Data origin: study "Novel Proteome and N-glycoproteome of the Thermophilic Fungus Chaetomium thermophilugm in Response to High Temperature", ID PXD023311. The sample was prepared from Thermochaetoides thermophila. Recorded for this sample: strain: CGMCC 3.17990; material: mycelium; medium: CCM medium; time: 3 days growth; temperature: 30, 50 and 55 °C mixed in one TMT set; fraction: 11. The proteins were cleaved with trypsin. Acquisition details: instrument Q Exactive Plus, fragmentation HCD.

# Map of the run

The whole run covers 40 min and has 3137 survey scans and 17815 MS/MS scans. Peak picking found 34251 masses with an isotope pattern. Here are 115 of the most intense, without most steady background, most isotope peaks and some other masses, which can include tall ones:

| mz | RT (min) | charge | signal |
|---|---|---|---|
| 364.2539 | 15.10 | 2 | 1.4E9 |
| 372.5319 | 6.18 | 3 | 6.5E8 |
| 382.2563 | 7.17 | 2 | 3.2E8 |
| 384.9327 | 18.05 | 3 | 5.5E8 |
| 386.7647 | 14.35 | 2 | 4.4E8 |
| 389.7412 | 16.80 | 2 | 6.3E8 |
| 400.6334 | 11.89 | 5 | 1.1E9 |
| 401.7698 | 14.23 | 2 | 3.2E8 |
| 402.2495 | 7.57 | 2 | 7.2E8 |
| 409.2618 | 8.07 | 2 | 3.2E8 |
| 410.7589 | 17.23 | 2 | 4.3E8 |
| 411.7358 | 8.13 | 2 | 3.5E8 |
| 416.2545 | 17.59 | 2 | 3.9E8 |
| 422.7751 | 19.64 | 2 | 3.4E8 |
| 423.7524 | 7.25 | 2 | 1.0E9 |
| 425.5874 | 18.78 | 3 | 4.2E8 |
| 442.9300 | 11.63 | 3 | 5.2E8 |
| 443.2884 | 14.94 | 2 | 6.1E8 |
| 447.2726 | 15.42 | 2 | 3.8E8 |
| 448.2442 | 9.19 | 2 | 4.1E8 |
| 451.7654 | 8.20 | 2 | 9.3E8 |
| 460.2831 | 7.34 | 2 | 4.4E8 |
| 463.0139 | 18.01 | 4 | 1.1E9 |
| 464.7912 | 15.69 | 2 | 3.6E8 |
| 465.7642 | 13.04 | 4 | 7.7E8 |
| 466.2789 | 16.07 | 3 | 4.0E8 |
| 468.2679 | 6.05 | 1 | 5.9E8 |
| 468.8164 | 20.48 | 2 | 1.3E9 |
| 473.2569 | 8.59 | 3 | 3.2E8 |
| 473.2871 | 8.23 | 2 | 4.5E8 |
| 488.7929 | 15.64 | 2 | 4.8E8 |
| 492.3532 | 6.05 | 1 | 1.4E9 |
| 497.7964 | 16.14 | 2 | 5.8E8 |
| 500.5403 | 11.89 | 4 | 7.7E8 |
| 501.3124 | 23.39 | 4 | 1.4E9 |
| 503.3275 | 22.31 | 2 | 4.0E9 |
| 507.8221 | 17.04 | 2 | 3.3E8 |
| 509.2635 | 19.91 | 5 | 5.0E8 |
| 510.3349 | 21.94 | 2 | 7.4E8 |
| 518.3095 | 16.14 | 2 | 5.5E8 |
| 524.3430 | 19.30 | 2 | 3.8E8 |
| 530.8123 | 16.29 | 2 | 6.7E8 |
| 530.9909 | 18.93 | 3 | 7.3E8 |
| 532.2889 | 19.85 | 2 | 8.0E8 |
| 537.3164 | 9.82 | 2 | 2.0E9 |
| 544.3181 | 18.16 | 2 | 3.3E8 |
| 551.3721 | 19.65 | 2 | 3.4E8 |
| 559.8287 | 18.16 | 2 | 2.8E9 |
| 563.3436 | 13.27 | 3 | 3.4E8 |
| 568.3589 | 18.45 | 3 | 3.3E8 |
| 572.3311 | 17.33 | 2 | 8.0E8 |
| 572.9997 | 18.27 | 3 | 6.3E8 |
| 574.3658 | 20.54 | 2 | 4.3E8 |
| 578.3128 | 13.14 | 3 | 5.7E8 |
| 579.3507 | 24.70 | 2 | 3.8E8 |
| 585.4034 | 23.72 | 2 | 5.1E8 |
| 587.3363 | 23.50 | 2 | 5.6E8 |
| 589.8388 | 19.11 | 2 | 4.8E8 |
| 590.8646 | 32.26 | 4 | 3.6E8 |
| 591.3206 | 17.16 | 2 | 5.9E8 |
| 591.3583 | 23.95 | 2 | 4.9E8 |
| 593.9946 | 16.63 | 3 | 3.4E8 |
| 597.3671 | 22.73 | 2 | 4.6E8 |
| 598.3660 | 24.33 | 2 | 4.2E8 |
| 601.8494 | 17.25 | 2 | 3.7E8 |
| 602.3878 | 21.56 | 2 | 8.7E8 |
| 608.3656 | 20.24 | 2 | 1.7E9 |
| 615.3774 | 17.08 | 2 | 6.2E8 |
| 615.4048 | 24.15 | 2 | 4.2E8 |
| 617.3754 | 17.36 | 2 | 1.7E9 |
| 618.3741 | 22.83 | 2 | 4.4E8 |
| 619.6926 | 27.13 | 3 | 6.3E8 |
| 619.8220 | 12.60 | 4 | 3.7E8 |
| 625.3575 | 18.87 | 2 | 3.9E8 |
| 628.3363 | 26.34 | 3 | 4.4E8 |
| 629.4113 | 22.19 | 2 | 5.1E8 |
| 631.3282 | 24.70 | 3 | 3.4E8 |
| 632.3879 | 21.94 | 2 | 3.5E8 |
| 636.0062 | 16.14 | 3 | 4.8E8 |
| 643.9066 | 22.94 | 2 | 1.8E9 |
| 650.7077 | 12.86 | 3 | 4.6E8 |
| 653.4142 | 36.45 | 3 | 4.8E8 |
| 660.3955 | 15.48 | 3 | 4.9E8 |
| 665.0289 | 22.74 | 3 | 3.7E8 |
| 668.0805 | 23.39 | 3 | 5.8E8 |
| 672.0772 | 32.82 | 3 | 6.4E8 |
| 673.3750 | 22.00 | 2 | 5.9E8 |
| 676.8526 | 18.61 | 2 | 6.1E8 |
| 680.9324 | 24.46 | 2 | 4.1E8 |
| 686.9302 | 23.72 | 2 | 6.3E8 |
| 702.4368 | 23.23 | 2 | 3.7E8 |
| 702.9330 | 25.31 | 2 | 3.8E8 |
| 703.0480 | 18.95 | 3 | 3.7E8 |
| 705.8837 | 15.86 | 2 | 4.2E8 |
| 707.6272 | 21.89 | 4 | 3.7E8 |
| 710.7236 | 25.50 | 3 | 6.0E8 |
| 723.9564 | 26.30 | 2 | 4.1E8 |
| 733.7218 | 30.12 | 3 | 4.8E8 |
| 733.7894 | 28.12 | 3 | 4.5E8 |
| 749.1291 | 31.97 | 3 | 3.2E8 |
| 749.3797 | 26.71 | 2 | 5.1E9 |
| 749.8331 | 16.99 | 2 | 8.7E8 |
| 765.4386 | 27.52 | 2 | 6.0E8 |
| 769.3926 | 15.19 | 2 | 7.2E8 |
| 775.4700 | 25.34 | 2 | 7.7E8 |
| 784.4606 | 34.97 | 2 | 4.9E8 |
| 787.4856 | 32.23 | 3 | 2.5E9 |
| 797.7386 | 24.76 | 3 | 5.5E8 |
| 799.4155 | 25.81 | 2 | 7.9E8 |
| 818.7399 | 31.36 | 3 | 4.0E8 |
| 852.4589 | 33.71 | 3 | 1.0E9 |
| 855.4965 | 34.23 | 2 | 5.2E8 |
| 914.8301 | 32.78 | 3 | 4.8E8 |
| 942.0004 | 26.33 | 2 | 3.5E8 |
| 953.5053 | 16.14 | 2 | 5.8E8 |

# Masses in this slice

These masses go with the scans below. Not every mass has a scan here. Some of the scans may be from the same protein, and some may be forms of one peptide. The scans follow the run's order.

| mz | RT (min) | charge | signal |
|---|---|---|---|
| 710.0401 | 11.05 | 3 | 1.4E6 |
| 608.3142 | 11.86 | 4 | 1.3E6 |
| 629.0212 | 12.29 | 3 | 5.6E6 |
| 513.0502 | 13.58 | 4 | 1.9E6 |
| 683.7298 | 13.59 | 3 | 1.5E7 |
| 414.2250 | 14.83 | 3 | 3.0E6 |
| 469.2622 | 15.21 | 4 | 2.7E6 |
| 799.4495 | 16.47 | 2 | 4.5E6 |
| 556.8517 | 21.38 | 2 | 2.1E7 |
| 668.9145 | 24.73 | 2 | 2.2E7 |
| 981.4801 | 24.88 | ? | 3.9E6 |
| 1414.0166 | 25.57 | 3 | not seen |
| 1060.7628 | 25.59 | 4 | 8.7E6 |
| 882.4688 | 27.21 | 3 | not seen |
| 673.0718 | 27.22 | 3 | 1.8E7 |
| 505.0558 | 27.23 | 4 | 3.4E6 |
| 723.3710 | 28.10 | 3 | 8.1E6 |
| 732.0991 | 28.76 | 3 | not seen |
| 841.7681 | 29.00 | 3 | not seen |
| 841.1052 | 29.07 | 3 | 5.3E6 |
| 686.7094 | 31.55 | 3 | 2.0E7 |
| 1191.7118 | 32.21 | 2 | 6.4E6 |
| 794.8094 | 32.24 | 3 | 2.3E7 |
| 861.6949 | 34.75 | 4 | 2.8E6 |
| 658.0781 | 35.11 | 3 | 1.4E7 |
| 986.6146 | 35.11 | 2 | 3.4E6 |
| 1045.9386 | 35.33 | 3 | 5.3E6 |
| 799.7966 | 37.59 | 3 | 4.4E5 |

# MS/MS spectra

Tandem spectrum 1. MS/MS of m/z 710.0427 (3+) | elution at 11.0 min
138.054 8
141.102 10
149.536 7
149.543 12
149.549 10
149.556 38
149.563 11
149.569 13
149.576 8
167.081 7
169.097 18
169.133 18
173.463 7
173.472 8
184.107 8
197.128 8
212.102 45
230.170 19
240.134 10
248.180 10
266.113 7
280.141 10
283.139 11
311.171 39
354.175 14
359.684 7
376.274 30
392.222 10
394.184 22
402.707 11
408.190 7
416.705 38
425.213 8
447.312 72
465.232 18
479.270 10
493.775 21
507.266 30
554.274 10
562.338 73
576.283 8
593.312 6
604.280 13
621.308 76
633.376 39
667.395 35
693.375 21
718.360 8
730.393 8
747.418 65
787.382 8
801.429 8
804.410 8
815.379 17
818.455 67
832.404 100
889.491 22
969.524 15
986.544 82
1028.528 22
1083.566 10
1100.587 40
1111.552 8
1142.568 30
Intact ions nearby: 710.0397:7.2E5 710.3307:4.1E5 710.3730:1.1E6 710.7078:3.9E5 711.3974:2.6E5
Explained peaks: {"376.274": "y1", "447.312": "y2", "562.338": "y3", "633.376": "y4", "747.418": "y5", "818.455": "y6", "889.491": "y7", "986.544": "y8", "493.775": "y8 2+", "1100.587": "y9", "280.141": "b3", "394.184": "b4", "507.266": "b5", "621.308": "b6", "718.360": "b7", "359.684": "b7 2+", "832.404": "b8", "416.705": "b8 2+", "465.232": "b9 2+", "1028.528": "b10", "1142.568": "b11", "730.393": "y5-NH3", "801.429": "y6-NH3", "969.524": "y8-NH3", "1083.566": "y9-NH3", "604.280": "b6-NH3", "815.379": "b8-NH3", "408.190": "b8-NH3 2+", "479.270": "a5", "593.312": "a6", "804.410": "a8", "141.102": "int(PA-CO)", "169.097": "int(PA)", "169.133": "int(PV-CO)", "184.107": "int(NP-CO)", "197.128": "int(PV)", "212.102": "int(NP)", "240.134": "int(PAA)", "283.139": "int(NPA)", "311.171": "int(NPV)", "354.175": "int(NPAA)", "425.213": "int(NPVN)", "230.170": "cleaved tag"}
Top candidate: AAHNINPNPVNPAANADAK[+229.1629] (99%)
Protein: Uncharacterized protein (CTHT_0011220, G0S0U0, Chaetomium thermophilum)

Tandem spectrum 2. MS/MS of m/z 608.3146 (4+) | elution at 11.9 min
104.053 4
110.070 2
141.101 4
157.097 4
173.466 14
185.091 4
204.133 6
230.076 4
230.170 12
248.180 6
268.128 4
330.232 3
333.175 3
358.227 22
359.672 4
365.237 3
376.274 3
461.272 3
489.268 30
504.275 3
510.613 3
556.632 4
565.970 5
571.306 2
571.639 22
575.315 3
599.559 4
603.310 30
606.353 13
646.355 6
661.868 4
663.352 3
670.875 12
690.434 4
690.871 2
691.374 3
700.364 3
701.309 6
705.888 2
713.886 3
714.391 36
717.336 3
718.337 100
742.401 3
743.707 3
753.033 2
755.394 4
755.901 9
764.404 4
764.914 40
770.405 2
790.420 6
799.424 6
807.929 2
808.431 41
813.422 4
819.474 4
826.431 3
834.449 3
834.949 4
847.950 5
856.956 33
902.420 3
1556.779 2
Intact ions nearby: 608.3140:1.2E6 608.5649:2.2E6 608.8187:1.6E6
Explained peaks: {"376.274": "y1", "606.353": "y5 2+", "670.875": "y6 2+", "714.391": "y7 2+", "764.914": "y8 2+", "808.431": "y9 2+", "856.956": "y10 2+", "571.639": "y10 3+", "358.227": "b2", "489.268": "b3", "603.310": "b4", "718.337": "b5", "902.420": "b7", "661.868": "y6-H2O 2+", "799.424": "y9-H2O 2+", "847.950": "y10-H2O 2+", "701.309": "b5-NH3", "330.232": "a2", "461.272": "a3", "575.315": "a4", "157.097": "int(PS-CO)", "185.091": "int(PS)", "230.076": "int(ND)", "104.053": "imm(M)", "230.170": "cleaved tag"}
Top candidate: [+229.1629]-GAMNDPSTSEYEK[+229.1629]E[+57.0215]K[+229.1629] (40%) / [+229.1629]-GAMNDPSTSEYE[+57.0215]K[+229.1629]EK[+229.1629] (30%) / other (30%)
Protein: Mitochondrial heat shock protein 60-like protein (CTHT_0006080, G0RYB3, Chaetomium thermophilum), if the peptide is right

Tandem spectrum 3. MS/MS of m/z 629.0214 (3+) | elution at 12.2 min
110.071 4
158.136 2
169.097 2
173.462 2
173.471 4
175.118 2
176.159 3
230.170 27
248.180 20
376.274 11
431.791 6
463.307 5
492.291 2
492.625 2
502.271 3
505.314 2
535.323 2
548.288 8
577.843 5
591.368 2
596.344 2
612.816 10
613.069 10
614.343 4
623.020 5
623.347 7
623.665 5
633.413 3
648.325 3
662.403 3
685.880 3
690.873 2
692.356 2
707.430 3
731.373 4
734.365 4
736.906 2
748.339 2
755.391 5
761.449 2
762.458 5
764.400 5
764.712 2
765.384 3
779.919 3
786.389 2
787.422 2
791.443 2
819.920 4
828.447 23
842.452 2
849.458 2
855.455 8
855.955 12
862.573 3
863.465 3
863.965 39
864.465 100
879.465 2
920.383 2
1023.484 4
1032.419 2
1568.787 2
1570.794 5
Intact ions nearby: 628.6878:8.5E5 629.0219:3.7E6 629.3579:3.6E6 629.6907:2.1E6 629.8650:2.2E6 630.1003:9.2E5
Explained peaks: {"376.274": "y1", "505.314": "y2", "862.573": "y3", "431.791": "y3 2+", "577.843": "y5 2+", "685.880": "y7 2+", "779.919": "y9 2+", "731.373": "b5", "1023.484": "b7", "690.873": "b8 2+", "755.391": "b9 2+", "623.020": "precursor-H2O 3+", "623.347": "precursor-NH3 3+", "230.170": "cleaved tag"}
Top candidate: [+229.1629]-PSTSEYEK[+229.1629]EK[+229.1629] (80%) / other (20%)
Protein: Mitochondrial heat shock protein 60-like protein (CTHT_0006080, G0RYB3, Chaetomium thermophilum), if the peptide is right

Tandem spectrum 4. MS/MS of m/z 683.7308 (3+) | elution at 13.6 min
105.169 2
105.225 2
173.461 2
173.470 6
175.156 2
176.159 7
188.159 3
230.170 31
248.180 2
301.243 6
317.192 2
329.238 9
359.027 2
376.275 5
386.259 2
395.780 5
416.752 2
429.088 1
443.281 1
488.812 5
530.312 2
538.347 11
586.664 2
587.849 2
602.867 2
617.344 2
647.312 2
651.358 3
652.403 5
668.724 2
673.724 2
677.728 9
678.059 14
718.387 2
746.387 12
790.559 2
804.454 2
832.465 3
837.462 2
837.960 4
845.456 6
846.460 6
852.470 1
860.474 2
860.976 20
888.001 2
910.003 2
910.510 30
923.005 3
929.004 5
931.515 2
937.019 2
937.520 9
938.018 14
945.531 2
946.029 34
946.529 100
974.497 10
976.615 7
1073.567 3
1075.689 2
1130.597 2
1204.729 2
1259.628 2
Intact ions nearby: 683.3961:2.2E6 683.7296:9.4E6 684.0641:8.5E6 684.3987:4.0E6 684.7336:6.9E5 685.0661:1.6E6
Explained peaks: {"376.275": "y1", "976.615": "y4", "488.812": "y4 2+", "1075.689": "y5", "538.347": "y5 2+", "1204.729": "y6", "602.867": "y6 2+", "652.403": "y7 2+", "832.465": "y11 2+", "860.976": "y12 2+", "329.238": "b1", "386.259": "b2", "443.281": "b3", "530.312": "b4", "617.344": "b5", "746.387": "b6", "845.456": "b7", "974.497": "b8", "1073.567": "b9", "1130.597": "b10", "837.462": "b12 2+", "852.470": "y12-NH3 2+", "301.243": "a1", "718.387": "a6", "677.728": "precursor-H2O 3+", "678.059": "precursor-NH3 3+", "230.170": "cleaved tag", "837.960": "b12 2+ isotope", "846.460": "b7 isotope"}
Top candidate: [+229.1629]-VGGSSEVEVGE[+57.0215]K[+229.1629]K[+229.1629] (90%)
Protein: Mitochondrial heat shock protein 60-like protein (CTHT_0006080, G0RYB3, Chaetomium thermophilum)

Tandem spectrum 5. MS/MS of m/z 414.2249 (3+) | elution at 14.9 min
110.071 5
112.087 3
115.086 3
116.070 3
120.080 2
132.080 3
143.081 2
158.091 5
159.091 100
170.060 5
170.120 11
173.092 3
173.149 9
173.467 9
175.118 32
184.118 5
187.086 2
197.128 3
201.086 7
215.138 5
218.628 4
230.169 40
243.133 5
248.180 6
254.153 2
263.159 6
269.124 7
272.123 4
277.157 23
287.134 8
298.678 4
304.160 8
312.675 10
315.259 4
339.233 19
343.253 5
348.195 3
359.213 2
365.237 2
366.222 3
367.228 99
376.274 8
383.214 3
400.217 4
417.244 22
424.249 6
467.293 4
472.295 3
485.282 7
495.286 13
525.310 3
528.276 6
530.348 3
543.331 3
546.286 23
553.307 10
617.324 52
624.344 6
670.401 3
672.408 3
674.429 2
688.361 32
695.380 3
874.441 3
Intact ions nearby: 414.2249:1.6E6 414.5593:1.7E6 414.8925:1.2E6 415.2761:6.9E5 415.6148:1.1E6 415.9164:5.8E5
Explained peaks: {"175.118": "y1", "304.160": "y2", "417.244": "y3", "546.286": "y4", "617.324": "y5", "688.361": "y6", "874.441": "y7", "367.228": "b1", "184.118": "b1 2+", "553.307": "b2", "277.157": "b2 2+", "624.344": "b3", "312.675": "b3 2+", "695.380": "b4", "348.195": "b4 2+", "158.091": "y1-NH3", "287.134": "y2-NH3", "400.217": "y3-NH3", "528.276": "y4-H2O", "339.233": "a1", "525.310": "a2", "115.086": "int(AA-CO)", "143.081": "int(AA)", "173.092": "int(AE-CO)", "201.086": "int(AE)", "215.138": "int(EI-CO)", "243.133": "int(EI)", "272.123": "int(AAE)", "110.071": "imm(H)", "112.087": "imm(R-NH3)", "159.091": "imm(W)", "230.169": "cleaved tag"}
Top candidate: [+229.1629]-HWAAEIER (99%)
Protein: CMP/dCMP-type deaminase domain-containing protein (CTHT_0044570, G0S951, Chaetomium thermophilum)

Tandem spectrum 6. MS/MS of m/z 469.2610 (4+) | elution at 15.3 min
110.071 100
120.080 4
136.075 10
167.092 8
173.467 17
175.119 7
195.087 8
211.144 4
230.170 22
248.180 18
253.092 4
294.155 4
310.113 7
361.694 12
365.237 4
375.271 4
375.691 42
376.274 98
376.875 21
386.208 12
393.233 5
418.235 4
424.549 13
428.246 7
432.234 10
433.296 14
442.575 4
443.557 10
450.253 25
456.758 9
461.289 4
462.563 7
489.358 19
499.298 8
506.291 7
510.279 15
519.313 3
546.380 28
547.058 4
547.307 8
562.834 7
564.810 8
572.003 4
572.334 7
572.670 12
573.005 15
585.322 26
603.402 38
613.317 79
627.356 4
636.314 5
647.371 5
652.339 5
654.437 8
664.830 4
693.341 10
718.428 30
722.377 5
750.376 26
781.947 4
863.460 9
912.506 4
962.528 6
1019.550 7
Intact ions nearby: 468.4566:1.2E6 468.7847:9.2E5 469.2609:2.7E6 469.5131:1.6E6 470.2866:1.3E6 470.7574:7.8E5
Explained peaks: {"376.274": "y1", "489.358": "y2", "546.380": "y3", "603.402": "y4", "718.428": "y5", "428.246": "y6 2+", "912.506": "y7", "456.758": "y7 2+", "506.291": "y8 2+", "562.834": "y9 2+", "393.233": "b1", "450.253": "b2", "613.317": "b3", "750.376": "b4", "375.691": "b4 2+", "863.460": "b5", "432.234": "b5 2+", "962.528": "b6", "1019.550": "b7", "510.279": "b7 2+", "386.208": "b8 3+", "636.314": "b9 2+", "424.549": "b9 3+", "664.830": "b10 2+", "443.557": "b10 3+", "693.341": "b11 2+", "462.563": "b11 3+", "365.237": "a1", "585.322": "a3", "722.377": "a4", "167.092": "int(GH-CO)", "195.087": "int(GH)", "253.092": "int(HD)", "294.155": "int(VGH)", "310.113": "int(GHD)", "110.071": "imm(H)", "136.075": "imm(Y)", "230.170": "cleaved tag"}
Top candidate: [+229.1629]-YGYHLVGHDGGIK[+229.1629] (99%)
Protein: Phosphomevalonate kinase (CTHT_0031080, G0S485, Chaetomium thermophilum)

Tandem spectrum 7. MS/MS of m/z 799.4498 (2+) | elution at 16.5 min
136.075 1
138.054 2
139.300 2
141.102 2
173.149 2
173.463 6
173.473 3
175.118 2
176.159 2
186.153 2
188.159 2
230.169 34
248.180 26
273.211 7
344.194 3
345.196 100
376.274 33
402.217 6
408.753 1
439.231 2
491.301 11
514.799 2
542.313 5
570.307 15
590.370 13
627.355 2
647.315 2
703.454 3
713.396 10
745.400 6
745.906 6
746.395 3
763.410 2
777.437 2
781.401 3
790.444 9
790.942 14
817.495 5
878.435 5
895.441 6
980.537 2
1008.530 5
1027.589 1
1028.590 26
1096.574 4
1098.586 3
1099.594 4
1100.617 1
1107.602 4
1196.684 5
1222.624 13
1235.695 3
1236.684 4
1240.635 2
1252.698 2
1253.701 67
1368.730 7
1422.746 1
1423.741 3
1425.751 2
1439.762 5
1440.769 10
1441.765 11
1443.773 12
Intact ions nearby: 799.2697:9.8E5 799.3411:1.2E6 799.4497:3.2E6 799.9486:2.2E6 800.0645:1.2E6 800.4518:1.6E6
Explained peaks: {"376.274": "y1", "491.301": "y2", "590.370": "y3", "703.454": "y4", "817.495": "y5", "1028.590": "y7", "514.799": "y7 2+", "1196.684": "y9", "1253.701": "y10", "627.355": "y10 2+", "345.196": "b1", "402.217": "b2", "570.307": "b4", "781.401": "b6", "895.441": "b7", "1008.530": "b8", "1107.602": "b9", "1222.624": "b10", "1235.695": "y10-H2O", "1236.684": "y10-NH3", "542.313": "a4", "980.537": "a8", "790.444": "precursor-H2O 2+", "790.942": "precursor-NH3 2+", "439.231": "int(PNNI)", "230.169": "cleaved tag"}
Top candidate: [+229.1629]-N[+0.9840]GPAPNNIVDK[+229.1629] (99%)
Protein: Histone acetyltransferase type B catalytic subunit (CTHT_0069790, G0SHF0, Chaetomium thermophilum)

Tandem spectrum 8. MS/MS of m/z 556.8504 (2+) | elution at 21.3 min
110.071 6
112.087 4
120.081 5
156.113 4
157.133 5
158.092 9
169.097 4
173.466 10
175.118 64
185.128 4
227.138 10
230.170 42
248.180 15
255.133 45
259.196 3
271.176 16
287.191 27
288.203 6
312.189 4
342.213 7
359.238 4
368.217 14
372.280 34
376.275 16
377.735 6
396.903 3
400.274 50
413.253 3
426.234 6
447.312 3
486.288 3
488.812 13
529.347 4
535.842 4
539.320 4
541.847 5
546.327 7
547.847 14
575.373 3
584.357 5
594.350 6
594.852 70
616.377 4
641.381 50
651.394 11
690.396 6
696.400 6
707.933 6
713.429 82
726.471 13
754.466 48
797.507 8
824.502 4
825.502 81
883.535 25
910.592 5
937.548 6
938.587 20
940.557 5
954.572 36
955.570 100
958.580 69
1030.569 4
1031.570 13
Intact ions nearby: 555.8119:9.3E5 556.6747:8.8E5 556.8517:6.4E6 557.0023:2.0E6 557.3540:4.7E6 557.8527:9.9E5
Explained peaks: {"175.118": "y1", "288.203": "y2", "359.238": "y3", "529.347": "y5", "616.377": "y6", "713.429": "y7", "287.191": "b1", "400.274": "b2", "584.357": "b4", "641.381": "b5", "754.466": "b6", "825.502": "b7", "938.587": "b8", "158.092": "y1-NH3", "271.176": "y2-NH3", "342.213": "y3-NH3", "696.400": "y7-NH3", "259.196": "a1", "372.280": "a2", "726.471": "a6", "797.507": "a7", "910.592": "a8", "547.847": "precursor-H2O 2+", "157.133": "int(LA-CO)", "185.128": "int(LA)", "426.234": "int(PSGLA)", "539.320": "int(PSGLAI)", "112.087": "imm(R-NH3)", "230.170": "cleaved tag"}
Top candidate: [+229.1629]-GLPSGLAIR (99%)
Protein: Phosphomevalonate kinase (CTHT_0031080, G0S485, Chaetomium thermophilum)

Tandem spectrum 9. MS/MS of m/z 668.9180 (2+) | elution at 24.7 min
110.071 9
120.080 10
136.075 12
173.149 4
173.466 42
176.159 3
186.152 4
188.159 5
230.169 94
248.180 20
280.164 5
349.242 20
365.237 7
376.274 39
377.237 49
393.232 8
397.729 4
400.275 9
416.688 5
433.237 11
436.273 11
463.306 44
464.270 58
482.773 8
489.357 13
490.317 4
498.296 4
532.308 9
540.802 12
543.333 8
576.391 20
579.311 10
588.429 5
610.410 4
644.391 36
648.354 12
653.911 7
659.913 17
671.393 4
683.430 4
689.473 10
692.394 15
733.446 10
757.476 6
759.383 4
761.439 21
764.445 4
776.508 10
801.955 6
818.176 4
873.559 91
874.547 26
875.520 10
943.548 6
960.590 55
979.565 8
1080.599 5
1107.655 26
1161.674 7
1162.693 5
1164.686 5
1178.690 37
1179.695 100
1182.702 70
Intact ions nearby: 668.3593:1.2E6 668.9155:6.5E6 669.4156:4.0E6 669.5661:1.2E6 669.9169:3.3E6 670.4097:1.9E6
Explained peaks: {"376.274": "y1", "463.306": "y2", "576.391": "y3", "689.473": "y4", "776.508": "y5", "873.559": "y6", "960.590": "y7", "377.237": "b1", "464.270": "b2", "648.354": "b4", "761.439": "b5", "943.548": "b7-H2O", "349.242": "a1", "436.273": "a2", "733.446": "a5", "659.913": "precursor-H2O 2+", "120.080": "imm(F)", "230.169": "cleaved tag"}
Top candidate: [+229.1629]-FSPSLISK[+229.1629] (90%)
Protein: Phosphomevalonate kinase (CTHT_0031080, G0S485, Chaetomium thermophilum)

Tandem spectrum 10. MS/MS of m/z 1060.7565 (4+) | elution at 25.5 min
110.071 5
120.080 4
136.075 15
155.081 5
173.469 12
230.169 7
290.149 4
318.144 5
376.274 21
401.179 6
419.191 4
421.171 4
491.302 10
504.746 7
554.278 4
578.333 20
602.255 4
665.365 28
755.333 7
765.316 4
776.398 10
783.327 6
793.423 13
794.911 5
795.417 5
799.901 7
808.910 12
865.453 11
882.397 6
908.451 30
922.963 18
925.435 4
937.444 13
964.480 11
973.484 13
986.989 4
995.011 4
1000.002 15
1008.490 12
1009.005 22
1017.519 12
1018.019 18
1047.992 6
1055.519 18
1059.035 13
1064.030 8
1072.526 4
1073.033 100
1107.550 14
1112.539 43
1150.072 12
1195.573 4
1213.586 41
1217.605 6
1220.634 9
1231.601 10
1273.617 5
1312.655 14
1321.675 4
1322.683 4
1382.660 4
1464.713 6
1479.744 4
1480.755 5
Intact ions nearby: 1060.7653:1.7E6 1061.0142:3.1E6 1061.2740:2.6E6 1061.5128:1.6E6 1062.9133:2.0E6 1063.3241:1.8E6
Explained peaks: {"376.274": "y1", "491.302": "y2", "578.333": "y3", "665.365": "y4", "793.423": "y5", "908.451": "y6", "1055.519": "y7", "1112.539": "y8", "1213.586": "y9", "1312.655": "y10", "1047.992": "y18 2+", "937.444": "b6", "1008.490": "b7", "1107.550": "b8", "1220.634": "b9", "1321.675": "b10", "1479.744": "b12", "808.910": "b13 2+", "865.453": "b14 2+", "922.963": "b15 2+", "973.484": "b16 2+", "1009.005": "b17 2+", "1073.033": "b18 2+", "1150.072": "b20 2+", "1231.601": "b21 2+", "1382.660": "b25 2+", "776.398": "y5-NH3", "1195.573": "y9-H2O", "799.901": "b13-H2O 2+", "964.480": "b16-H2O 2+", "1000.002": "b17-H2O 2+", "1064.030": "b18-H2O 2+", "1273.617": "b22-NH3 2+", "155.081": "int(PG)", "318.144": "int(PGY)", "419.191": "int(PGYT)", "421.171": "int(TGFD)", "110.071": "imm(H)", "120.080": "imm(F)", "136.075": "imm(Y)", "230.169": "cleaved tag", "1322.683": "b10 isotope", "1480.755": "b12 isotope"}
Top candidate: [+229.1629]-TYQAEDAVLTGTHIDTAQPGYTGSGYVTGFDQSSDK[+229.1629] isolated at M+1 (90%)
Protein: Uncharacterized protein (CTHT_0011220, G0S0U0, Chaetomium thermophilum)

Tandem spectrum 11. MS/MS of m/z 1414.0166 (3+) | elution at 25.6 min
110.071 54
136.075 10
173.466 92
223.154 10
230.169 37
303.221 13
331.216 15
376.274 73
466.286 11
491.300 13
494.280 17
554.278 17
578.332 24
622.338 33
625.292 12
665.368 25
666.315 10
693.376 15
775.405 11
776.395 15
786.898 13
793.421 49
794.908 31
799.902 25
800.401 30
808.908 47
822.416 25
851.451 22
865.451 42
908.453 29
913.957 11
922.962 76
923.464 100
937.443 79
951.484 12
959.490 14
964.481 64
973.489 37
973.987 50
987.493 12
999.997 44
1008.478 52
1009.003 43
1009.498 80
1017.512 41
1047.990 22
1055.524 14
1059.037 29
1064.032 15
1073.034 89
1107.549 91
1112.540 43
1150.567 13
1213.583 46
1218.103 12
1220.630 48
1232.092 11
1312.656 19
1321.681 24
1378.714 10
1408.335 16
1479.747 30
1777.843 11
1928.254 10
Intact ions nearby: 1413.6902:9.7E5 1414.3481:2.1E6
Explained peaks: {"376.274": "y1", "491.300": "y2", "578.332": "y3", "665.368": "y4", "793.421": "y5", "908.453": "y6", "1055.524": "y7", "1112.540": "y8", "1213.583": "y9", "1312.656": "y10", "1777.843": "y15", "1047.990": "y18 2+", "331.216": "b1", "494.280": "b2", "622.338": "b3", "693.376": "b4", "822.416": "b5", "937.443": "b6", "1008.478": "b7", "1107.549": "b8", "1220.630": "b9", "1321.681": "b10", "1378.714": "b11", "1479.747": "b12", "808.908": "b13 2+", "865.451": "b14 2+", "922.962": "b15 2+", "973.489": "b16 2+", "1009.003": "b17 2+", "1073.034": "b18 2+", "775.405": "y5-H2O", "776.395": "y5-NH3", "799.902": "b13-H2O 2+", "800.401": "b13-NH3 2+", "913.957": "b15-H2O 2+", "964.481": "b16-H2O 2+", "999.997": "b17-H2O 2+", "1064.032": "b18-H2O 2+", "303.221": "a1", "466.286": "a2", "110.071": "imm(H)", "136.075": "imm(Y)", "230.169": "cleaved tag", "923.464": "b15 2+ isotope", "973.987": "b16 2+ isotope", "1009.498": "b17 2+ isotope"}
Top candidate: [+229.1629]-TYQAEDAVLTGTHIDTAQPGYTGSGYVTGFDQSSDK[+229.1629] isolated at M+1 (98%)
Protein: Uncharacterized protein (CTHT_0011220, G0S0U0, Chaetomium thermophilum)

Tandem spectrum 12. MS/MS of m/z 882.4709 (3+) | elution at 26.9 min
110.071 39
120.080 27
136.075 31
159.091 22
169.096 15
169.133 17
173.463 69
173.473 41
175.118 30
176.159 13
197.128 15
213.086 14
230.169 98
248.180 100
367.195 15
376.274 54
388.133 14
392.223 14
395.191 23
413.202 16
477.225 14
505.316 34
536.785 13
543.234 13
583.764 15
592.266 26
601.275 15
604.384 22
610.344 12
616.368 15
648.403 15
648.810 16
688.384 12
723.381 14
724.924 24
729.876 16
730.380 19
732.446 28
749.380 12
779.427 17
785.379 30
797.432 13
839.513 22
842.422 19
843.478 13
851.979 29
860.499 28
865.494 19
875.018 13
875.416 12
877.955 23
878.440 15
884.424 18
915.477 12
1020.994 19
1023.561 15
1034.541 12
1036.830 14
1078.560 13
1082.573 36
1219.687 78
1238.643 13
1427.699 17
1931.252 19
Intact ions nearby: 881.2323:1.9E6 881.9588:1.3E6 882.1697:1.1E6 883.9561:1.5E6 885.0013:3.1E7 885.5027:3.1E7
Explained peaks: none made
Top candidate: unknown

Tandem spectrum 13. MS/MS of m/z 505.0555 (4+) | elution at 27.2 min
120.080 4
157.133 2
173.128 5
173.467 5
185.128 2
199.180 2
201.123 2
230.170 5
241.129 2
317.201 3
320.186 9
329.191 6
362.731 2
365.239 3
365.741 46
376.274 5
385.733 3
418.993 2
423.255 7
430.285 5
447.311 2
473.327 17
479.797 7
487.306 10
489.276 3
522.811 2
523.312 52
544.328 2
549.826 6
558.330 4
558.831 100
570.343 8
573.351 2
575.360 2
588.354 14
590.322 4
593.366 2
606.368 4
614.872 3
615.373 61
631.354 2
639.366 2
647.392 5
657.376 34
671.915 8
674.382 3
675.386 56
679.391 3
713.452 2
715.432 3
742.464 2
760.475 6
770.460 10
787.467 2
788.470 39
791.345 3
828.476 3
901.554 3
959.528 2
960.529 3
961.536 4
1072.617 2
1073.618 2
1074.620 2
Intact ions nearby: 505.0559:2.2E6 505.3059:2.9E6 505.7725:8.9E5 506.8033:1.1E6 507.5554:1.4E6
Explained peaks: {"376.274": "y1", "473.327": "y2", "365.741": "y4 2+", "423.255": "y5 2+", "479.797": "y6 2+", "523.312": "y7 2+", "558.831": "y8 2+", "615.373": "y9 2+", "671.915": "y10 2+", "715.432": "y11 2+", "317.201": "b1", "430.285": "b2", "487.306": "b3", "588.354": "b4", "675.386": "b5", "788.470": "b6", "901.554": "b7", "713.452": "y4-NH3", "828.476": "y5-NH3", "549.826": "y8-H2O 2+", "606.368": "y9-H2O 2+", "570.343": "b4-H2O", "657.376": "b5-H2O", "770.460": "b6-H2O", "647.392": "a5", "760.475": "a6", "157.133": "int(LA-CO)", "173.128": "int(SL-CO)", "185.128": "int(LA)", "201.123": "int(SL)", "230.170": "cleaved tag"}
Top candidate: [+229.1629]-SLGTSLLASIDTRPK[+229.1629] (99%)
Protein: Large ribosomal subunit protein mL45 (CTHT_0011970, G0S113, Chaetomium thermophilum)

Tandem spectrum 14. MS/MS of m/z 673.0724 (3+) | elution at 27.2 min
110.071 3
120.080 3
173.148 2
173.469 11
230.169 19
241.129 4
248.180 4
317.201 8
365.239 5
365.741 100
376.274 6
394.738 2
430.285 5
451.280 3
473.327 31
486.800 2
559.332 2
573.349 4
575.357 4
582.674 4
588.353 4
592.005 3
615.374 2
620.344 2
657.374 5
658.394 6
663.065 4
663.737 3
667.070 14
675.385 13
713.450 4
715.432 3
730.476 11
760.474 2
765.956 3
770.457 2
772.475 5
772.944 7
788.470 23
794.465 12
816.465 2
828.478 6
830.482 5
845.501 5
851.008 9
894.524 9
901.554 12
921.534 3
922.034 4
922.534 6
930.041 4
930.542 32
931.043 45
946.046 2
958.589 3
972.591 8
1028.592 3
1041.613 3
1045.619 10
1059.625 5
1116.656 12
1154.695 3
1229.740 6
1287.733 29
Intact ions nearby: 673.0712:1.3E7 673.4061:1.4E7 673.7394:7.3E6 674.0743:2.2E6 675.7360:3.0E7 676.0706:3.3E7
Same neutral mass as scan 13, at another charge and at about the same time. Shared peaks include scan 13's b5, b6, b7, y1, y2, y4 2+, y9 2+ and y11 2+.
Explained peaks: {"376.274": "y1", "473.327": "y2", "730.476": "y4", "365.741": "y4 2+", "845.501": "y5", "958.589": "y6", "1045.619": "y7", "1116.656": "y8", "1229.740": "y9", "615.374": "y9 2+", "715.432": "y11 2+", "765.956": "y12 2+", "794.465": "y13 2+", "851.008": "y14 2+", "317.201": "b1", "430.285": "b2", "588.353": "b4", "675.385": "b5", "788.470": "b6", "901.554": "b7", "972.591": "b8", "1059.625": "b9", "1287.733": "b11", "772.944": "b13 2+", "713.450": "y4-NH3", "828.478": "y5-NH3", "1028.592": "y7-NH3", "657.374": "b5-H2O", "770.457": "b6-H2O", "1041.613": "b9-H2O", "1154.695": "b10-H2O", "760.474": "a6", "667.070": "precursor-H2O 3+", "230.169": "cleaved tag"}
Top candidate: [+229.1629]-SLGTSLLASIDTRPK[+229.1629] (99%)
Protein: Large ribosomal subunit protein mL45 (CTHT_0011970, G0S113, Chaetomium thermophilum)

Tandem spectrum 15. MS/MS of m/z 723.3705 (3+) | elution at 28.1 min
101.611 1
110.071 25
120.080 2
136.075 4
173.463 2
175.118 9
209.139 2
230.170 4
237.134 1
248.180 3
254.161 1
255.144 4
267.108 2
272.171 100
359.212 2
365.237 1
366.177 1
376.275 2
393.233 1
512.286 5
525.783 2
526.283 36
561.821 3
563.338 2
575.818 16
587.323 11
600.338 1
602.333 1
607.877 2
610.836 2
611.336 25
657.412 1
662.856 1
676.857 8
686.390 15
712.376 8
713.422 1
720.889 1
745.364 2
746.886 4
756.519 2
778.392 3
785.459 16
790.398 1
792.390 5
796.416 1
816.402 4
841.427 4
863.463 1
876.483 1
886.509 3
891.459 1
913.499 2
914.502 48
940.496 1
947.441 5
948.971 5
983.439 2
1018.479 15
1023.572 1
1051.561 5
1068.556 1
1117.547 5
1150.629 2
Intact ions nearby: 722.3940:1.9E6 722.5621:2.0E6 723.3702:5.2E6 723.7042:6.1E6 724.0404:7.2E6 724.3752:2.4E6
Explained peaks: {"175.118": "y1", "272.171": "y2", "745.364": "y6", "816.402": "y7", "947.441": "y8", "1018.479": "y9", "1117.547": "y10", "359.212": "b1", "587.323": "b3", "686.390": "b4", "785.459": "b5", "914.502": "b6", "1051.561": "b7", "526.283": "b7 2+", "1150.629": "b8", "575.818": "b8 2+", "611.336": "b9 2+", "676.857": "b10 2+", "712.376": "b11 2+", "792.390": "b12 2+", "891.459": "b14 2+", "948.971": "b15 2+", "254.161": "y2-H2O", "255.144": "y2-NH3", "602.333": "b9-H2O 2+", "886.509": "a6", "1023.572": "a7", "209.139": "int(HV-CO)", "237.134": "int(HV)", "267.108": "int(EH)", "366.177": "int(VEH)", "110.071": "imm(H)", "230.170": "cleaved tag"}
Top candidate: [+229.1629]-EIDVVEHVAMAC[+57.0215]VVDPR (99%)
Protein: Large ribosomal subunit protein mL45 (CTHT_0011970, G0S113, Chaetomium thermophilum)

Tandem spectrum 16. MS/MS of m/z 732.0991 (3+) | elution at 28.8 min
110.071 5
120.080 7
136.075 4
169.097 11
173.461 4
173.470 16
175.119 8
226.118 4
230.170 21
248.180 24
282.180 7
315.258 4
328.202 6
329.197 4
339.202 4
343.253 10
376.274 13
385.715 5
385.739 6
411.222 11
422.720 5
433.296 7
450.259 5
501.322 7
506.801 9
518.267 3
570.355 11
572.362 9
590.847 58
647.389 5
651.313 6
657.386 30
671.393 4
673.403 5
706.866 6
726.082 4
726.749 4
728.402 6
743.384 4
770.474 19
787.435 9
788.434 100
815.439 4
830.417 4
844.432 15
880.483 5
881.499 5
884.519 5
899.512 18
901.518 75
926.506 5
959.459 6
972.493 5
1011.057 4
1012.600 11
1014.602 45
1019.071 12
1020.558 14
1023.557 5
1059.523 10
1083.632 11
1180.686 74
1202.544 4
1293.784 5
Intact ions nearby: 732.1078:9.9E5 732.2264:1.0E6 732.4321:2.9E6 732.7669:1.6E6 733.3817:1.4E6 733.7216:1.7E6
Explained peaks: {"376.274": "y1", "570.355": "y2", "657.386": "y3", "329.197": "y3 2+", "770.474": "y4", "385.739": "y4 2+", "899.512": "y5", "450.259": "y5 2+", "1012.600": "y6", "506.801": "y6 2+", "1083.632": "y7", "1180.686": "y8", "590.847": "y8 2+", "647.389": "y9 2+", "343.253": "b1", "501.322": "b3", "572.362": "b4", "673.403": "b5", "788.434": "b6", "901.518": "b7", "1014.602": "b8", "881.499": "y5-H2O", "315.258": "a1", "169.097": "int(PA)", "282.180": "int(IPA)", "411.222": "int(PALE)", "110.071": "imm(H)", "230.170": "cleaved tag"}
Top candidate: [+229.1629]-ISAATDIIPALEISH[+57.0215]K[+229.1629] (90%)
Protein: Mitochondrial heat shock protein 60-like protein (CTHT_0006080, G0RYB3, Chaetomium thermophilum)

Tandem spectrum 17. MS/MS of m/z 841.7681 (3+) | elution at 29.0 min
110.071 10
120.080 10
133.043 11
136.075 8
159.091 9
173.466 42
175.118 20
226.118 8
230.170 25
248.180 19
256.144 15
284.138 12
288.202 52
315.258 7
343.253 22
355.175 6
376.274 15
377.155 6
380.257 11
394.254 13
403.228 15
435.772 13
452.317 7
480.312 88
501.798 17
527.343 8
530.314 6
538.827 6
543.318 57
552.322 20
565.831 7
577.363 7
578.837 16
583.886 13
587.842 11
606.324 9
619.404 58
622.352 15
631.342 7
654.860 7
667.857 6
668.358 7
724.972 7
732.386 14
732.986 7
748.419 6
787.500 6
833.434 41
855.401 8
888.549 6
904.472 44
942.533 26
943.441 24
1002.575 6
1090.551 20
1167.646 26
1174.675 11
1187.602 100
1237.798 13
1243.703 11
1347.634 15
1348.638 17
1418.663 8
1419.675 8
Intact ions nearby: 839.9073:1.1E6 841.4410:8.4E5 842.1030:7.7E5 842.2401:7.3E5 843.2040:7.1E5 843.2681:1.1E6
Explained peaks: {"175.118": "y1", "288.202": "y2", "403.228": "y3", "631.342": "y5", "732.386": "y6", "833.434": "y7", "904.472": "y8", "1090.551": "y9", "1187.602": "y10", "1347.634": "y11", "1418.663": "y12", "343.253": "b1", "480.312": "b2", "577.363": "b3", "787.500": "b5", "394.254": "b5 2+", "888.549": "b6", "501.798": "b7 2+", "552.322": "b8 2+", "1174.675": "b9", "587.842": "b9 2+", "667.857": "b10 2+", "435.772": "b6-H2O 2+", "543.318": "b8-H2O 2+", "578.837": "b9-H2O 2+", "315.258": "a1", "452.317": "a2", "256.144": "int(PW-CO)", "284.138": "int(PW)", "355.175": "int(PWA)", "110.071": "imm(H)", "133.043": "imm(C(cam))", "159.091": "imm(W)", "230.170": "cleaved tag", "668.358": "b10 2+ isotope", "1348.638": "y11 isotope", "1419.675": "y12 isotope"}
Top candidate: [+229.1629]-IHPPLTNTAC[+57.0215]PWATTLDDLR isolated at M+2 (90%)
Protein: Dihydroorotate dehydrogenase (fumarate) (CTHT_0063240, G0SEC3, Chaetomium thermophilum)

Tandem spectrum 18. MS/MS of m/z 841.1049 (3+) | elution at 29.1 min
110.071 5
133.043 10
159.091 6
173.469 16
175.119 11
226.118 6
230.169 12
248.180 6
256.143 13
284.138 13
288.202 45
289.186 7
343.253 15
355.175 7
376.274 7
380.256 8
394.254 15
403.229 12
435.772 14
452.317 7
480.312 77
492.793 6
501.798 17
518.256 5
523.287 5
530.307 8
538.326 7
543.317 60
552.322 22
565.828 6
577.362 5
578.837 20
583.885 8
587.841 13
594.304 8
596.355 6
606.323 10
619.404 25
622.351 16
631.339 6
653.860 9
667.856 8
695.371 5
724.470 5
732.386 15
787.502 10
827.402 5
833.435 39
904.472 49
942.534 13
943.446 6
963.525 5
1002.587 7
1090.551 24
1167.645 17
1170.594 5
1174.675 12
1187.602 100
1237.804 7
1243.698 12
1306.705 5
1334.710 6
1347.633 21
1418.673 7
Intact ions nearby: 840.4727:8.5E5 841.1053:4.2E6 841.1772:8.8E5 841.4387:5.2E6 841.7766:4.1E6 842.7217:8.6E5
Explained peaks: {"175.119": "y1", "288.202": "y2", "403.229": "y3", "518.256": "y4", "631.339": "y5", "732.386": "y6", "833.435": "y7", "904.472": "y8", "1090.551": "y9", "1187.602": "y10", "594.304": "y10 2+", "1347.633": "y11", "1418.673": "y12", "343.253": "b1", "480.312": "b2", "577.362": "b3", "289.186": "b3 2+", "787.502": "b5", "394.254": "b5 2+", "1002.587": "b7", "501.798": "b7 2+", "552.322": "b8 2+", "1174.675": "b9", "587.841": "b9 2+", "1334.710": "b10", "667.856": "b10 2+", "435.772": "b6-H2O 2+", "492.793": "b7-H2O 2+", "543.317": "b8-H2O 2+", "578.837": "b9-H2O 2+", "452.317": "a2", "1306.705": "a10", "256.143": "int(PW-CO)", "284.138": "int(PW)", "355.175": "int(PWA)", "523.287": "int(PPLTN)", "110.071": "imm(H)", "133.043": "imm(C(cam))", "159.091": "imm(W)", "230.169": "cleaved tag"}
Top candidate: [+229.1629]-IHPPLTNTAC[+57.0215]PWATTLDDLR (99%)
Protein: Dihydroorotate dehydrogenase (fumarate) (CTHT_0063240, G0SEC3, Chaetomium thermophilum)

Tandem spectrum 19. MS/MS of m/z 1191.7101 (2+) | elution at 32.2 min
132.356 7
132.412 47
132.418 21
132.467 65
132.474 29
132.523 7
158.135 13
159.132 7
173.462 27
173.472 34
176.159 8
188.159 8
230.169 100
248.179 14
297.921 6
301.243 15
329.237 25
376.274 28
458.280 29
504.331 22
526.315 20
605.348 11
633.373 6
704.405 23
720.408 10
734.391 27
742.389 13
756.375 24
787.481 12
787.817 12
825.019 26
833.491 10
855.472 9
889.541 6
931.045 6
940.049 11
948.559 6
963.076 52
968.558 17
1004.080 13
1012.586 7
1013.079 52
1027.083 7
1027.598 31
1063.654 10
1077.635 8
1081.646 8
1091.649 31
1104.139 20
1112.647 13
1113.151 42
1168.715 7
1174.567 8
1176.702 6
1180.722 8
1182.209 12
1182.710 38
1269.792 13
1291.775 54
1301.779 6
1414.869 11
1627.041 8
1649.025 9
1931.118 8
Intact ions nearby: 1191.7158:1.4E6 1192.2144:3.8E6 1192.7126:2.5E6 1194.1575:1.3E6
Explained peaks: {"376.274": "y1", "504.331": "y2", "742.389": "y4", "855.472": "y5", "968.558": "y6", "1081.646": "y7", "1291.775": "y9", "1649.025": "y10", "825.019": "y10 2+", "889.541": "y11 2+", "963.076": "y12 2+", "1027.598": "y13 2+", "329.237": "b1", "458.280": "b2", "605.348": "b3", "734.391": "b4", "1091.649": "b5", "1301.779": "b7", "1414.869": "b8", "940.049": "b12 2+", "1004.080": "b13 2+", "931.045": "b12-H2O 2+", "301.243": "a1", "1063.654": "a5", "1182.710": "precursor-H2O 2+", "230.169": "cleaved tag"}
Top candidate: [+229.1629]-VEFEK[+229.1629]PLILLSEQK[+229.1629] plus a sodium ion in place of a proton (+21.982 Da), site not determined (90%)
Protein: Mitochondrial heat shock protein 60-like protein (CTHT_0006080, G0RYB3, Chaetomium thermophilum)

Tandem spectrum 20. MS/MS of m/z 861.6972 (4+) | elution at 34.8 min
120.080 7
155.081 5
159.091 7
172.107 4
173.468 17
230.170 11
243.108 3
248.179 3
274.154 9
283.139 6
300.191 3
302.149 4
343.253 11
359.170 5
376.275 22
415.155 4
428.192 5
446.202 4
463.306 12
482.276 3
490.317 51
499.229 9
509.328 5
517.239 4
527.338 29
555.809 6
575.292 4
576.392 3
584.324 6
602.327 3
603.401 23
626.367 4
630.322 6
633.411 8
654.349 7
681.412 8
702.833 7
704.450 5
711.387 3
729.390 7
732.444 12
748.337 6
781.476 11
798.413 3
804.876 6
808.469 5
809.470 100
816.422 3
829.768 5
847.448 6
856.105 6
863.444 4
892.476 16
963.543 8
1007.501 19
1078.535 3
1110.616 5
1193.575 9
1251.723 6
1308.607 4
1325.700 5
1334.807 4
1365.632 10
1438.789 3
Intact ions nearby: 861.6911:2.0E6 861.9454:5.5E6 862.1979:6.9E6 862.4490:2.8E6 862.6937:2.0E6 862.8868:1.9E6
Explained peaks: {"376.275": "y1", "490.317": "y2", "603.401": "y3", "732.444": "y4", "892.476": "y5", "1007.501": "y6", "1193.575": "y7", "1308.607": "y8", "1365.632": "y9", "343.253": "b1", "527.338": "b3", "681.412": "b5", "809.470": "b6", "963.543": "b8", "1110.616": "b9", "1325.700": "b12", "1438.789": "b13", "509.328": "b3-H2O", "781.476": "a6", "155.081": "int(PG)", "243.108": "int(NQ)", "283.139": "int(PGQ)", "300.191": "int(LVS)", "302.149": "int(PGF)", "359.170": "int(PGFG)", "415.155": "int(NQGD)", "446.202": "int(PGFGS)", "517.239": "int(PGFGSA)", "120.080": "imm(F)", "159.091": "imm(W)", "230.170": "cleaved tag"}
Top candidate: [+229.1629]-LPSPGQPGFGSALVSLVNQGDWDC[+57.0215]EINK[+229.1629] (99%)
Protein: Phosphomevalonate kinase (CTHT_0031080, G0S485, Chaetomium thermophilum)

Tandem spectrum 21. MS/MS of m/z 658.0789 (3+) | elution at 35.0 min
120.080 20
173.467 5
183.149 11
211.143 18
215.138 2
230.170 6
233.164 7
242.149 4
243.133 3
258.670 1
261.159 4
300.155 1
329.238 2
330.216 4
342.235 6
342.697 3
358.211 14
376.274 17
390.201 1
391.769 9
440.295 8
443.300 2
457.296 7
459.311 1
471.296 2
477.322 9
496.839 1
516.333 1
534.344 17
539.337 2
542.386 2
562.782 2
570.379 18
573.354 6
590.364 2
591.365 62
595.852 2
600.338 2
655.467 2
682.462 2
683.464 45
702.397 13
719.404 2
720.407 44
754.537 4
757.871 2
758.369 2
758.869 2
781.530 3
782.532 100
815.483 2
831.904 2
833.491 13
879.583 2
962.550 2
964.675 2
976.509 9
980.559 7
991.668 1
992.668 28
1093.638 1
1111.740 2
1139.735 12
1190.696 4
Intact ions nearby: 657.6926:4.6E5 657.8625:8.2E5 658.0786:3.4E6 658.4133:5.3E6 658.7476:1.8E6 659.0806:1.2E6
Explained peaks: {"376.274": "y1", "477.322": "y2", "534.344": "y3", "591.365": "y4", "720.407": "y5", "833.491": "y6", "980.559": "y7", "1093.638": "y8", "1190.696": "y9", "595.852": "y9 2+", "329.238": "b1", "457.296": "b2", "570.379": "b3", "683.464": "b4", "782.532": "b5", "879.583": "b6", "992.668": "b7", "1139.735": "b8", "459.311": "y2-H2O", "516.333": "y3-H2O", "258.670": "y3-H2O 2+", "573.354": "y4-H2O", "702.397": "y5-H2O", "815.483": "y6-H2O", "962.550": "y7-H2O", "542.386": "a3", "655.467": "a4", "754.537": "a5", "964.675": "a7", "1111.740": "a8", "183.149": "int(PL-CO)", "211.143": "int(PL)", "215.138": "int(IE-CO)", "233.164": "int(LF-CO)", "242.149": "int(QI)", "243.133": "int(IE)", "261.159": "int(LF)", "300.155": "int(IEG)", "358.211": "int(PLF)", "390.201": "int(FIE)", "471.296": "int(PLFI)", "600.338": "int(PLFIE)", "120.080": "imm(F)", "230.170": "cleaved tag"}
Top candidate: [+229.1629]-VQILVPLFIEGGTK[+229.1629] (99%)
Protein: Histone acetyltransferase type B catalytic subunit (CTHT_0069790, G0SHF0, Chaetomium thermophilum)

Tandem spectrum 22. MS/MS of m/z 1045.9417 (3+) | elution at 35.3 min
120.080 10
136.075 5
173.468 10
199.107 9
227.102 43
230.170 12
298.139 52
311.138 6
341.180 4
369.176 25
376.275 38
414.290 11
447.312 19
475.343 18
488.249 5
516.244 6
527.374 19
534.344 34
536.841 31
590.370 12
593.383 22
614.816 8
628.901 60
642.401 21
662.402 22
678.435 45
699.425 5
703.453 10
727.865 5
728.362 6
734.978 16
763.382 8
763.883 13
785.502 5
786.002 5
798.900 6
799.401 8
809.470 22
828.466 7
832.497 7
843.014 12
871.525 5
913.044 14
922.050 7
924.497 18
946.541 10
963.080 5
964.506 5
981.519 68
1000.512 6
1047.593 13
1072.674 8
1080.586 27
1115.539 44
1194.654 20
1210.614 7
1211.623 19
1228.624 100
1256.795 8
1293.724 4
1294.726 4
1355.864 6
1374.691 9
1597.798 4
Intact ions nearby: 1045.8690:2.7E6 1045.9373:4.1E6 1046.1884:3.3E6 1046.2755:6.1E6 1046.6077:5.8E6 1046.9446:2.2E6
Explained peaks: {"376.275": "y1", "475.343": "y2", "590.370": "y3", "703.453": "y4", "832.497": "y5", "946.541": "y6", "1047.593": "y7", "1194.654": "y8", "1293.724": "y9", "1072.674": "b6", "536.841": "b6 2+", "593.383": "b7 2+", "1256.795": "b8", "628.901": "b8 2+", "1355.864": "b9", "678.435": "b9 2+", "734.978": "b10 2+", "785.502": "b11 2+", "843.014": "b12 2+", "871.525": "b13 2+", "922.050": "b14 2+", "913.044": "b14-H2O 2+", "120.080": "imm(F)", "230.170": "cleaved tag", "786.002": "b11 2+ isotope", "1294.726": "y9 isotope"}
Top candidate: [+229.1629]-K[+229.1629]SILGDIAVLTN[+0.9840]GTVFTNELDVK[+229.1629] (98%)
Protein: Mitochondrial heat shock protein 60-like protein (CTHT_0006080, G0RYB3, Chaetomium thermophilum)

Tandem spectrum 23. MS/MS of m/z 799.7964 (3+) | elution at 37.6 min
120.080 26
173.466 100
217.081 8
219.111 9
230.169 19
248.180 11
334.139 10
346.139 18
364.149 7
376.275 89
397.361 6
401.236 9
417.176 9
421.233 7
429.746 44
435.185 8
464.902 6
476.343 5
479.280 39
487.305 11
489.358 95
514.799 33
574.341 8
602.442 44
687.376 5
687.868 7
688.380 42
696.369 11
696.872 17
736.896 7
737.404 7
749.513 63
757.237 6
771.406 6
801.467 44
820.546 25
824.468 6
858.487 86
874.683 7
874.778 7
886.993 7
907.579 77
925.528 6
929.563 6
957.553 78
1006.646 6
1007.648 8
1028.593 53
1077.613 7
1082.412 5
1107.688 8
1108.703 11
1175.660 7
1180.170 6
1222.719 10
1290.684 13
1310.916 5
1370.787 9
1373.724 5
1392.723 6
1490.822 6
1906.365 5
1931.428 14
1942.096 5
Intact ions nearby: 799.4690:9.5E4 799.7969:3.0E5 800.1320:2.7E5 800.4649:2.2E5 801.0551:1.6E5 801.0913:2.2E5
Explained peaks: {"376.275": "y1", "489.358": "y2", "602.442": "y3", "749.513": "y4", "820.546": "y5", "907.579": "y6", "1006.646": "y7", "1107.688": "y8", "1222.719": "y9", "487.305": "b3", "574.341": "b4", "688.380": "b5", "801.467": "b6", "858.487": "b7", "957.553": "b8", "1028.593": "b9", "1175.660": "b10", "1290.684": "b11", "1373.724": "b12-H2O", "929.563": "a8", "217.081": "int(DT)", "219.111": "int(AF)", "334.139": "int(AFD)", "346.139": "int(FDT-H2O)", "364.149": "int(FDT)", "435.185": "int(AFDT)", "120.080": "imm(F)", "230.169": "cleaved tag"}
Top candidate: [+229.1629]-ASVSNIGVAFDTVSAFILK[+229.1629] (99%)
Protein: Nonribosomal peptide synthase-like protein (CTHT_0021160, G0S8B6, Chaetomium thermophilum)

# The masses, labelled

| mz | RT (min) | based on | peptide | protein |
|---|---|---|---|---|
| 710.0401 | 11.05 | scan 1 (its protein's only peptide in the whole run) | AAHNINPNPVNPAANADAK[+229.1629] | Uncharacterized protein (G0S0U0) (rests on one peptide) |
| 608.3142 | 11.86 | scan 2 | [+229.1629]-GAMNDPSTSEYEK[+229.1629]E[+57.0215]K[+229.1629] (only a guess) | Mitochondrial heat shock protein 60-like protein (G0RYB3), if the peptide is right |
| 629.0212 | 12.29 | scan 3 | [+229.1629]-PSTSEYEK[+229.1629]EK[+229.1629] (uncertain) | Mitochondrial heat shock protein 60-like protein (G0RYB3), if the peptide is right |
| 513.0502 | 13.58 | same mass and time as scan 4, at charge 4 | [+229.1629]-VGGSSEVEVGE[+57.0215]K[+229.1629]K[+229.1629] | Mitochondrial heat shock protein 60-like protein (G0RYB3) |
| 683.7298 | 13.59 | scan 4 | [+229.1629]-VGGSSEVEVGE[+57.0215]K[+229.1629]K[+229.1629] | Mitochondrial heat shock protein 60-like protein (G0RYB3) |
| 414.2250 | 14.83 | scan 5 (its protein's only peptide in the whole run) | [+229.1629]-HWAAEIER | CMP/dCMP-type deaminase domain-containing protein (G0S951) (rests on one peptide) |
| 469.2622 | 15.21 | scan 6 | [+229.1629]-YGYHLVGHDGGIK[+229.1629] | Phosphomevalonate kinase (G0S485) |
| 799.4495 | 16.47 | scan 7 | [+229.1629]-N[+0.9840]GPAPNNIVDK[+229.1629] | Histone acetyltransferase type B catalytic subunit (G0SHF0) |
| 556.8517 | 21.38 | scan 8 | [+229.1629]-GLPSGLAIR | Phosphomevalonate kinase (G0S485) |
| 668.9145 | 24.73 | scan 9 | [+229.1629]-FSPSLISK[+229.1629] | Phosphomevalonate kinase (G0S485) |
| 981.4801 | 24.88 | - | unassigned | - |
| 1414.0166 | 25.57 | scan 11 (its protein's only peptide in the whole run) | [+229.1629]-TYQAEDAVLTGTHIDTAQPGYTGSGYVTGFDQSSDK[+229.1629] isolated at M+1 | Uncharacterized protein (G0S0U0) (rests on one peptide) |
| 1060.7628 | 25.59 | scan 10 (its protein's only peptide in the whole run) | [+229.1629]-TYQAEDAVLTGTHIDTAQPGYTGSGYVTGFDQSSDK[+229.1629] isolated at M+1 | Uncharacterized protein (G0S0U0) (rests on one peptide) |
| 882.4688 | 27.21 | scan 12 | unassigned | - |
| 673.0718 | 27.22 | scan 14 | [+229.1629]-SLGTSLLASIDTRPK[+229.1629] | Large ribosomal subunit protein mL45 (G0S113) |
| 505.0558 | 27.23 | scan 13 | [+229.1629]-SLGTSLLASIDTRPK[+229.1629] | Large ribosomal subunit protein mL45 (G0S113) |
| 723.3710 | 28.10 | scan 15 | [+229.1629]-EIDVVEHVAMAC[+57.0215]VVDPR | Large ribosomal subunit protein mL45 (G0S113) |
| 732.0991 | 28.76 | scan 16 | [+229.1629]-ISAATDIIPALEISH[+57.0215]K[+229.1629] | Mitochondrial heat shock protein 60-like protein (G0RYB3) |
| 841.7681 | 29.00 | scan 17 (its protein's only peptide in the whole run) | [+229.1629]-IHPPLTNTAC[+57.0215]PWATTLDDLR isolated at M+2 | Dihydroorotate dehydrogenase (fumarate) (G0SEC3) (rests on one peptide) |
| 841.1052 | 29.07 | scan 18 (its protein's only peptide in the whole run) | [+229.1629]-IHPPLTNTAC[+57.0215]PWATTLDDLR | Dihydroorotate dehydrogenase (fumarate) (G0SEC3) (rests on one peptide) |
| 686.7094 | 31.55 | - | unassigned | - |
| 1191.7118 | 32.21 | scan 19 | [+229.1629]-VEFEK[+229.1629]PLILLSEQK[+229.1629], carrying a sodium ion in place of a proton (+21.982 Da) at an undetermined site | Mitochondrial heat shock protein 60-like protein (G0RYB3) |
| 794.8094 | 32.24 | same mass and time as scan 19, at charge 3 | [+229.1629]-VEFEK[+229.1629]PLILLSEQK[+229.1629], carrying a sodium ion in place of a proton (+21.982 Da) at an undetermined site | Mitochondrial heat shock protein 60-like protein (G0RYB3) |
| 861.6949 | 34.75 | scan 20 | [+229.1629]-LPSPGQPGFGSALVSLVNQGDWDC[+57.0215]EINK[+229.1629] | Phosphomevalonate kinase (G0S485) |
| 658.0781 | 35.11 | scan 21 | [+229.1629]-VQILVPLFIEGGTK[+229.1629] | Histone acetyltransferase type B catalytic subunit (G0SHF0) |
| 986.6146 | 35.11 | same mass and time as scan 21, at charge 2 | [+229.1629]-VQILVPLFIEGGTK[+229.1629] | Histone acetyltransferase type B catalytic subunit (G0SHF0) |
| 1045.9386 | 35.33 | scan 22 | [+229.1629]-K[+229.1629]SILGDIAVLTN[+0.9840]GTVFTNELDVK[+229.1629] | Mitochondrial heat shock protein 60-like protein (G0RYB3) |
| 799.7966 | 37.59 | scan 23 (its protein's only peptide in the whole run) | [+229.1629]-ASVSNIGVAFDTVSAFILK[+229.1629] | Nonribosomal peptide synthase-like protein (G0S8B6) (rests on one peptide) |

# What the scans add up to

- Scans 1, 10 and 11: 2 peptides of Uncharacterized protein (CTHT_0011220, G0S0U0, Chaetomium thermophilum). These scans cover residues 29-64 and 152-170 of its 461 residues.
- Scans 4, 16, 19 and 22: 4 peptides of Mitochondrial heat shock protein 60-like protein (CTHT_0006080, G0RYB3, Chaetomium thermophilum). These scans cover residues 239-268, 312-334 and 408-420 of its 575 residues. Scans 2 and 3 may belong here too.
- Scans 6, 8, 9 and 20: 4 peptides of Phosphomevalonate kinase (CTHT_0031080, G0S485, Chaetomium thermophilum). These scans cover residues 71-83, 265-300 and 306-314 of its 479 residues.
- Scans 7 and 21: 2 peptides of Histone acetyltransferase type B catalytic subunit (CTHT_0069790, G0SHF0, Chaetomium thermophilum). These scans cover residues 154-167 and 325-335 of its 509 residues.
- Scans 13, 14 and 15: 2 peptides of Large ribosomal subunit protein mL45 (CTHT_0011970, G0S113, Chaetomium thermophilum). These scans cover residues 176-190 and 256-272 of its 309 residues.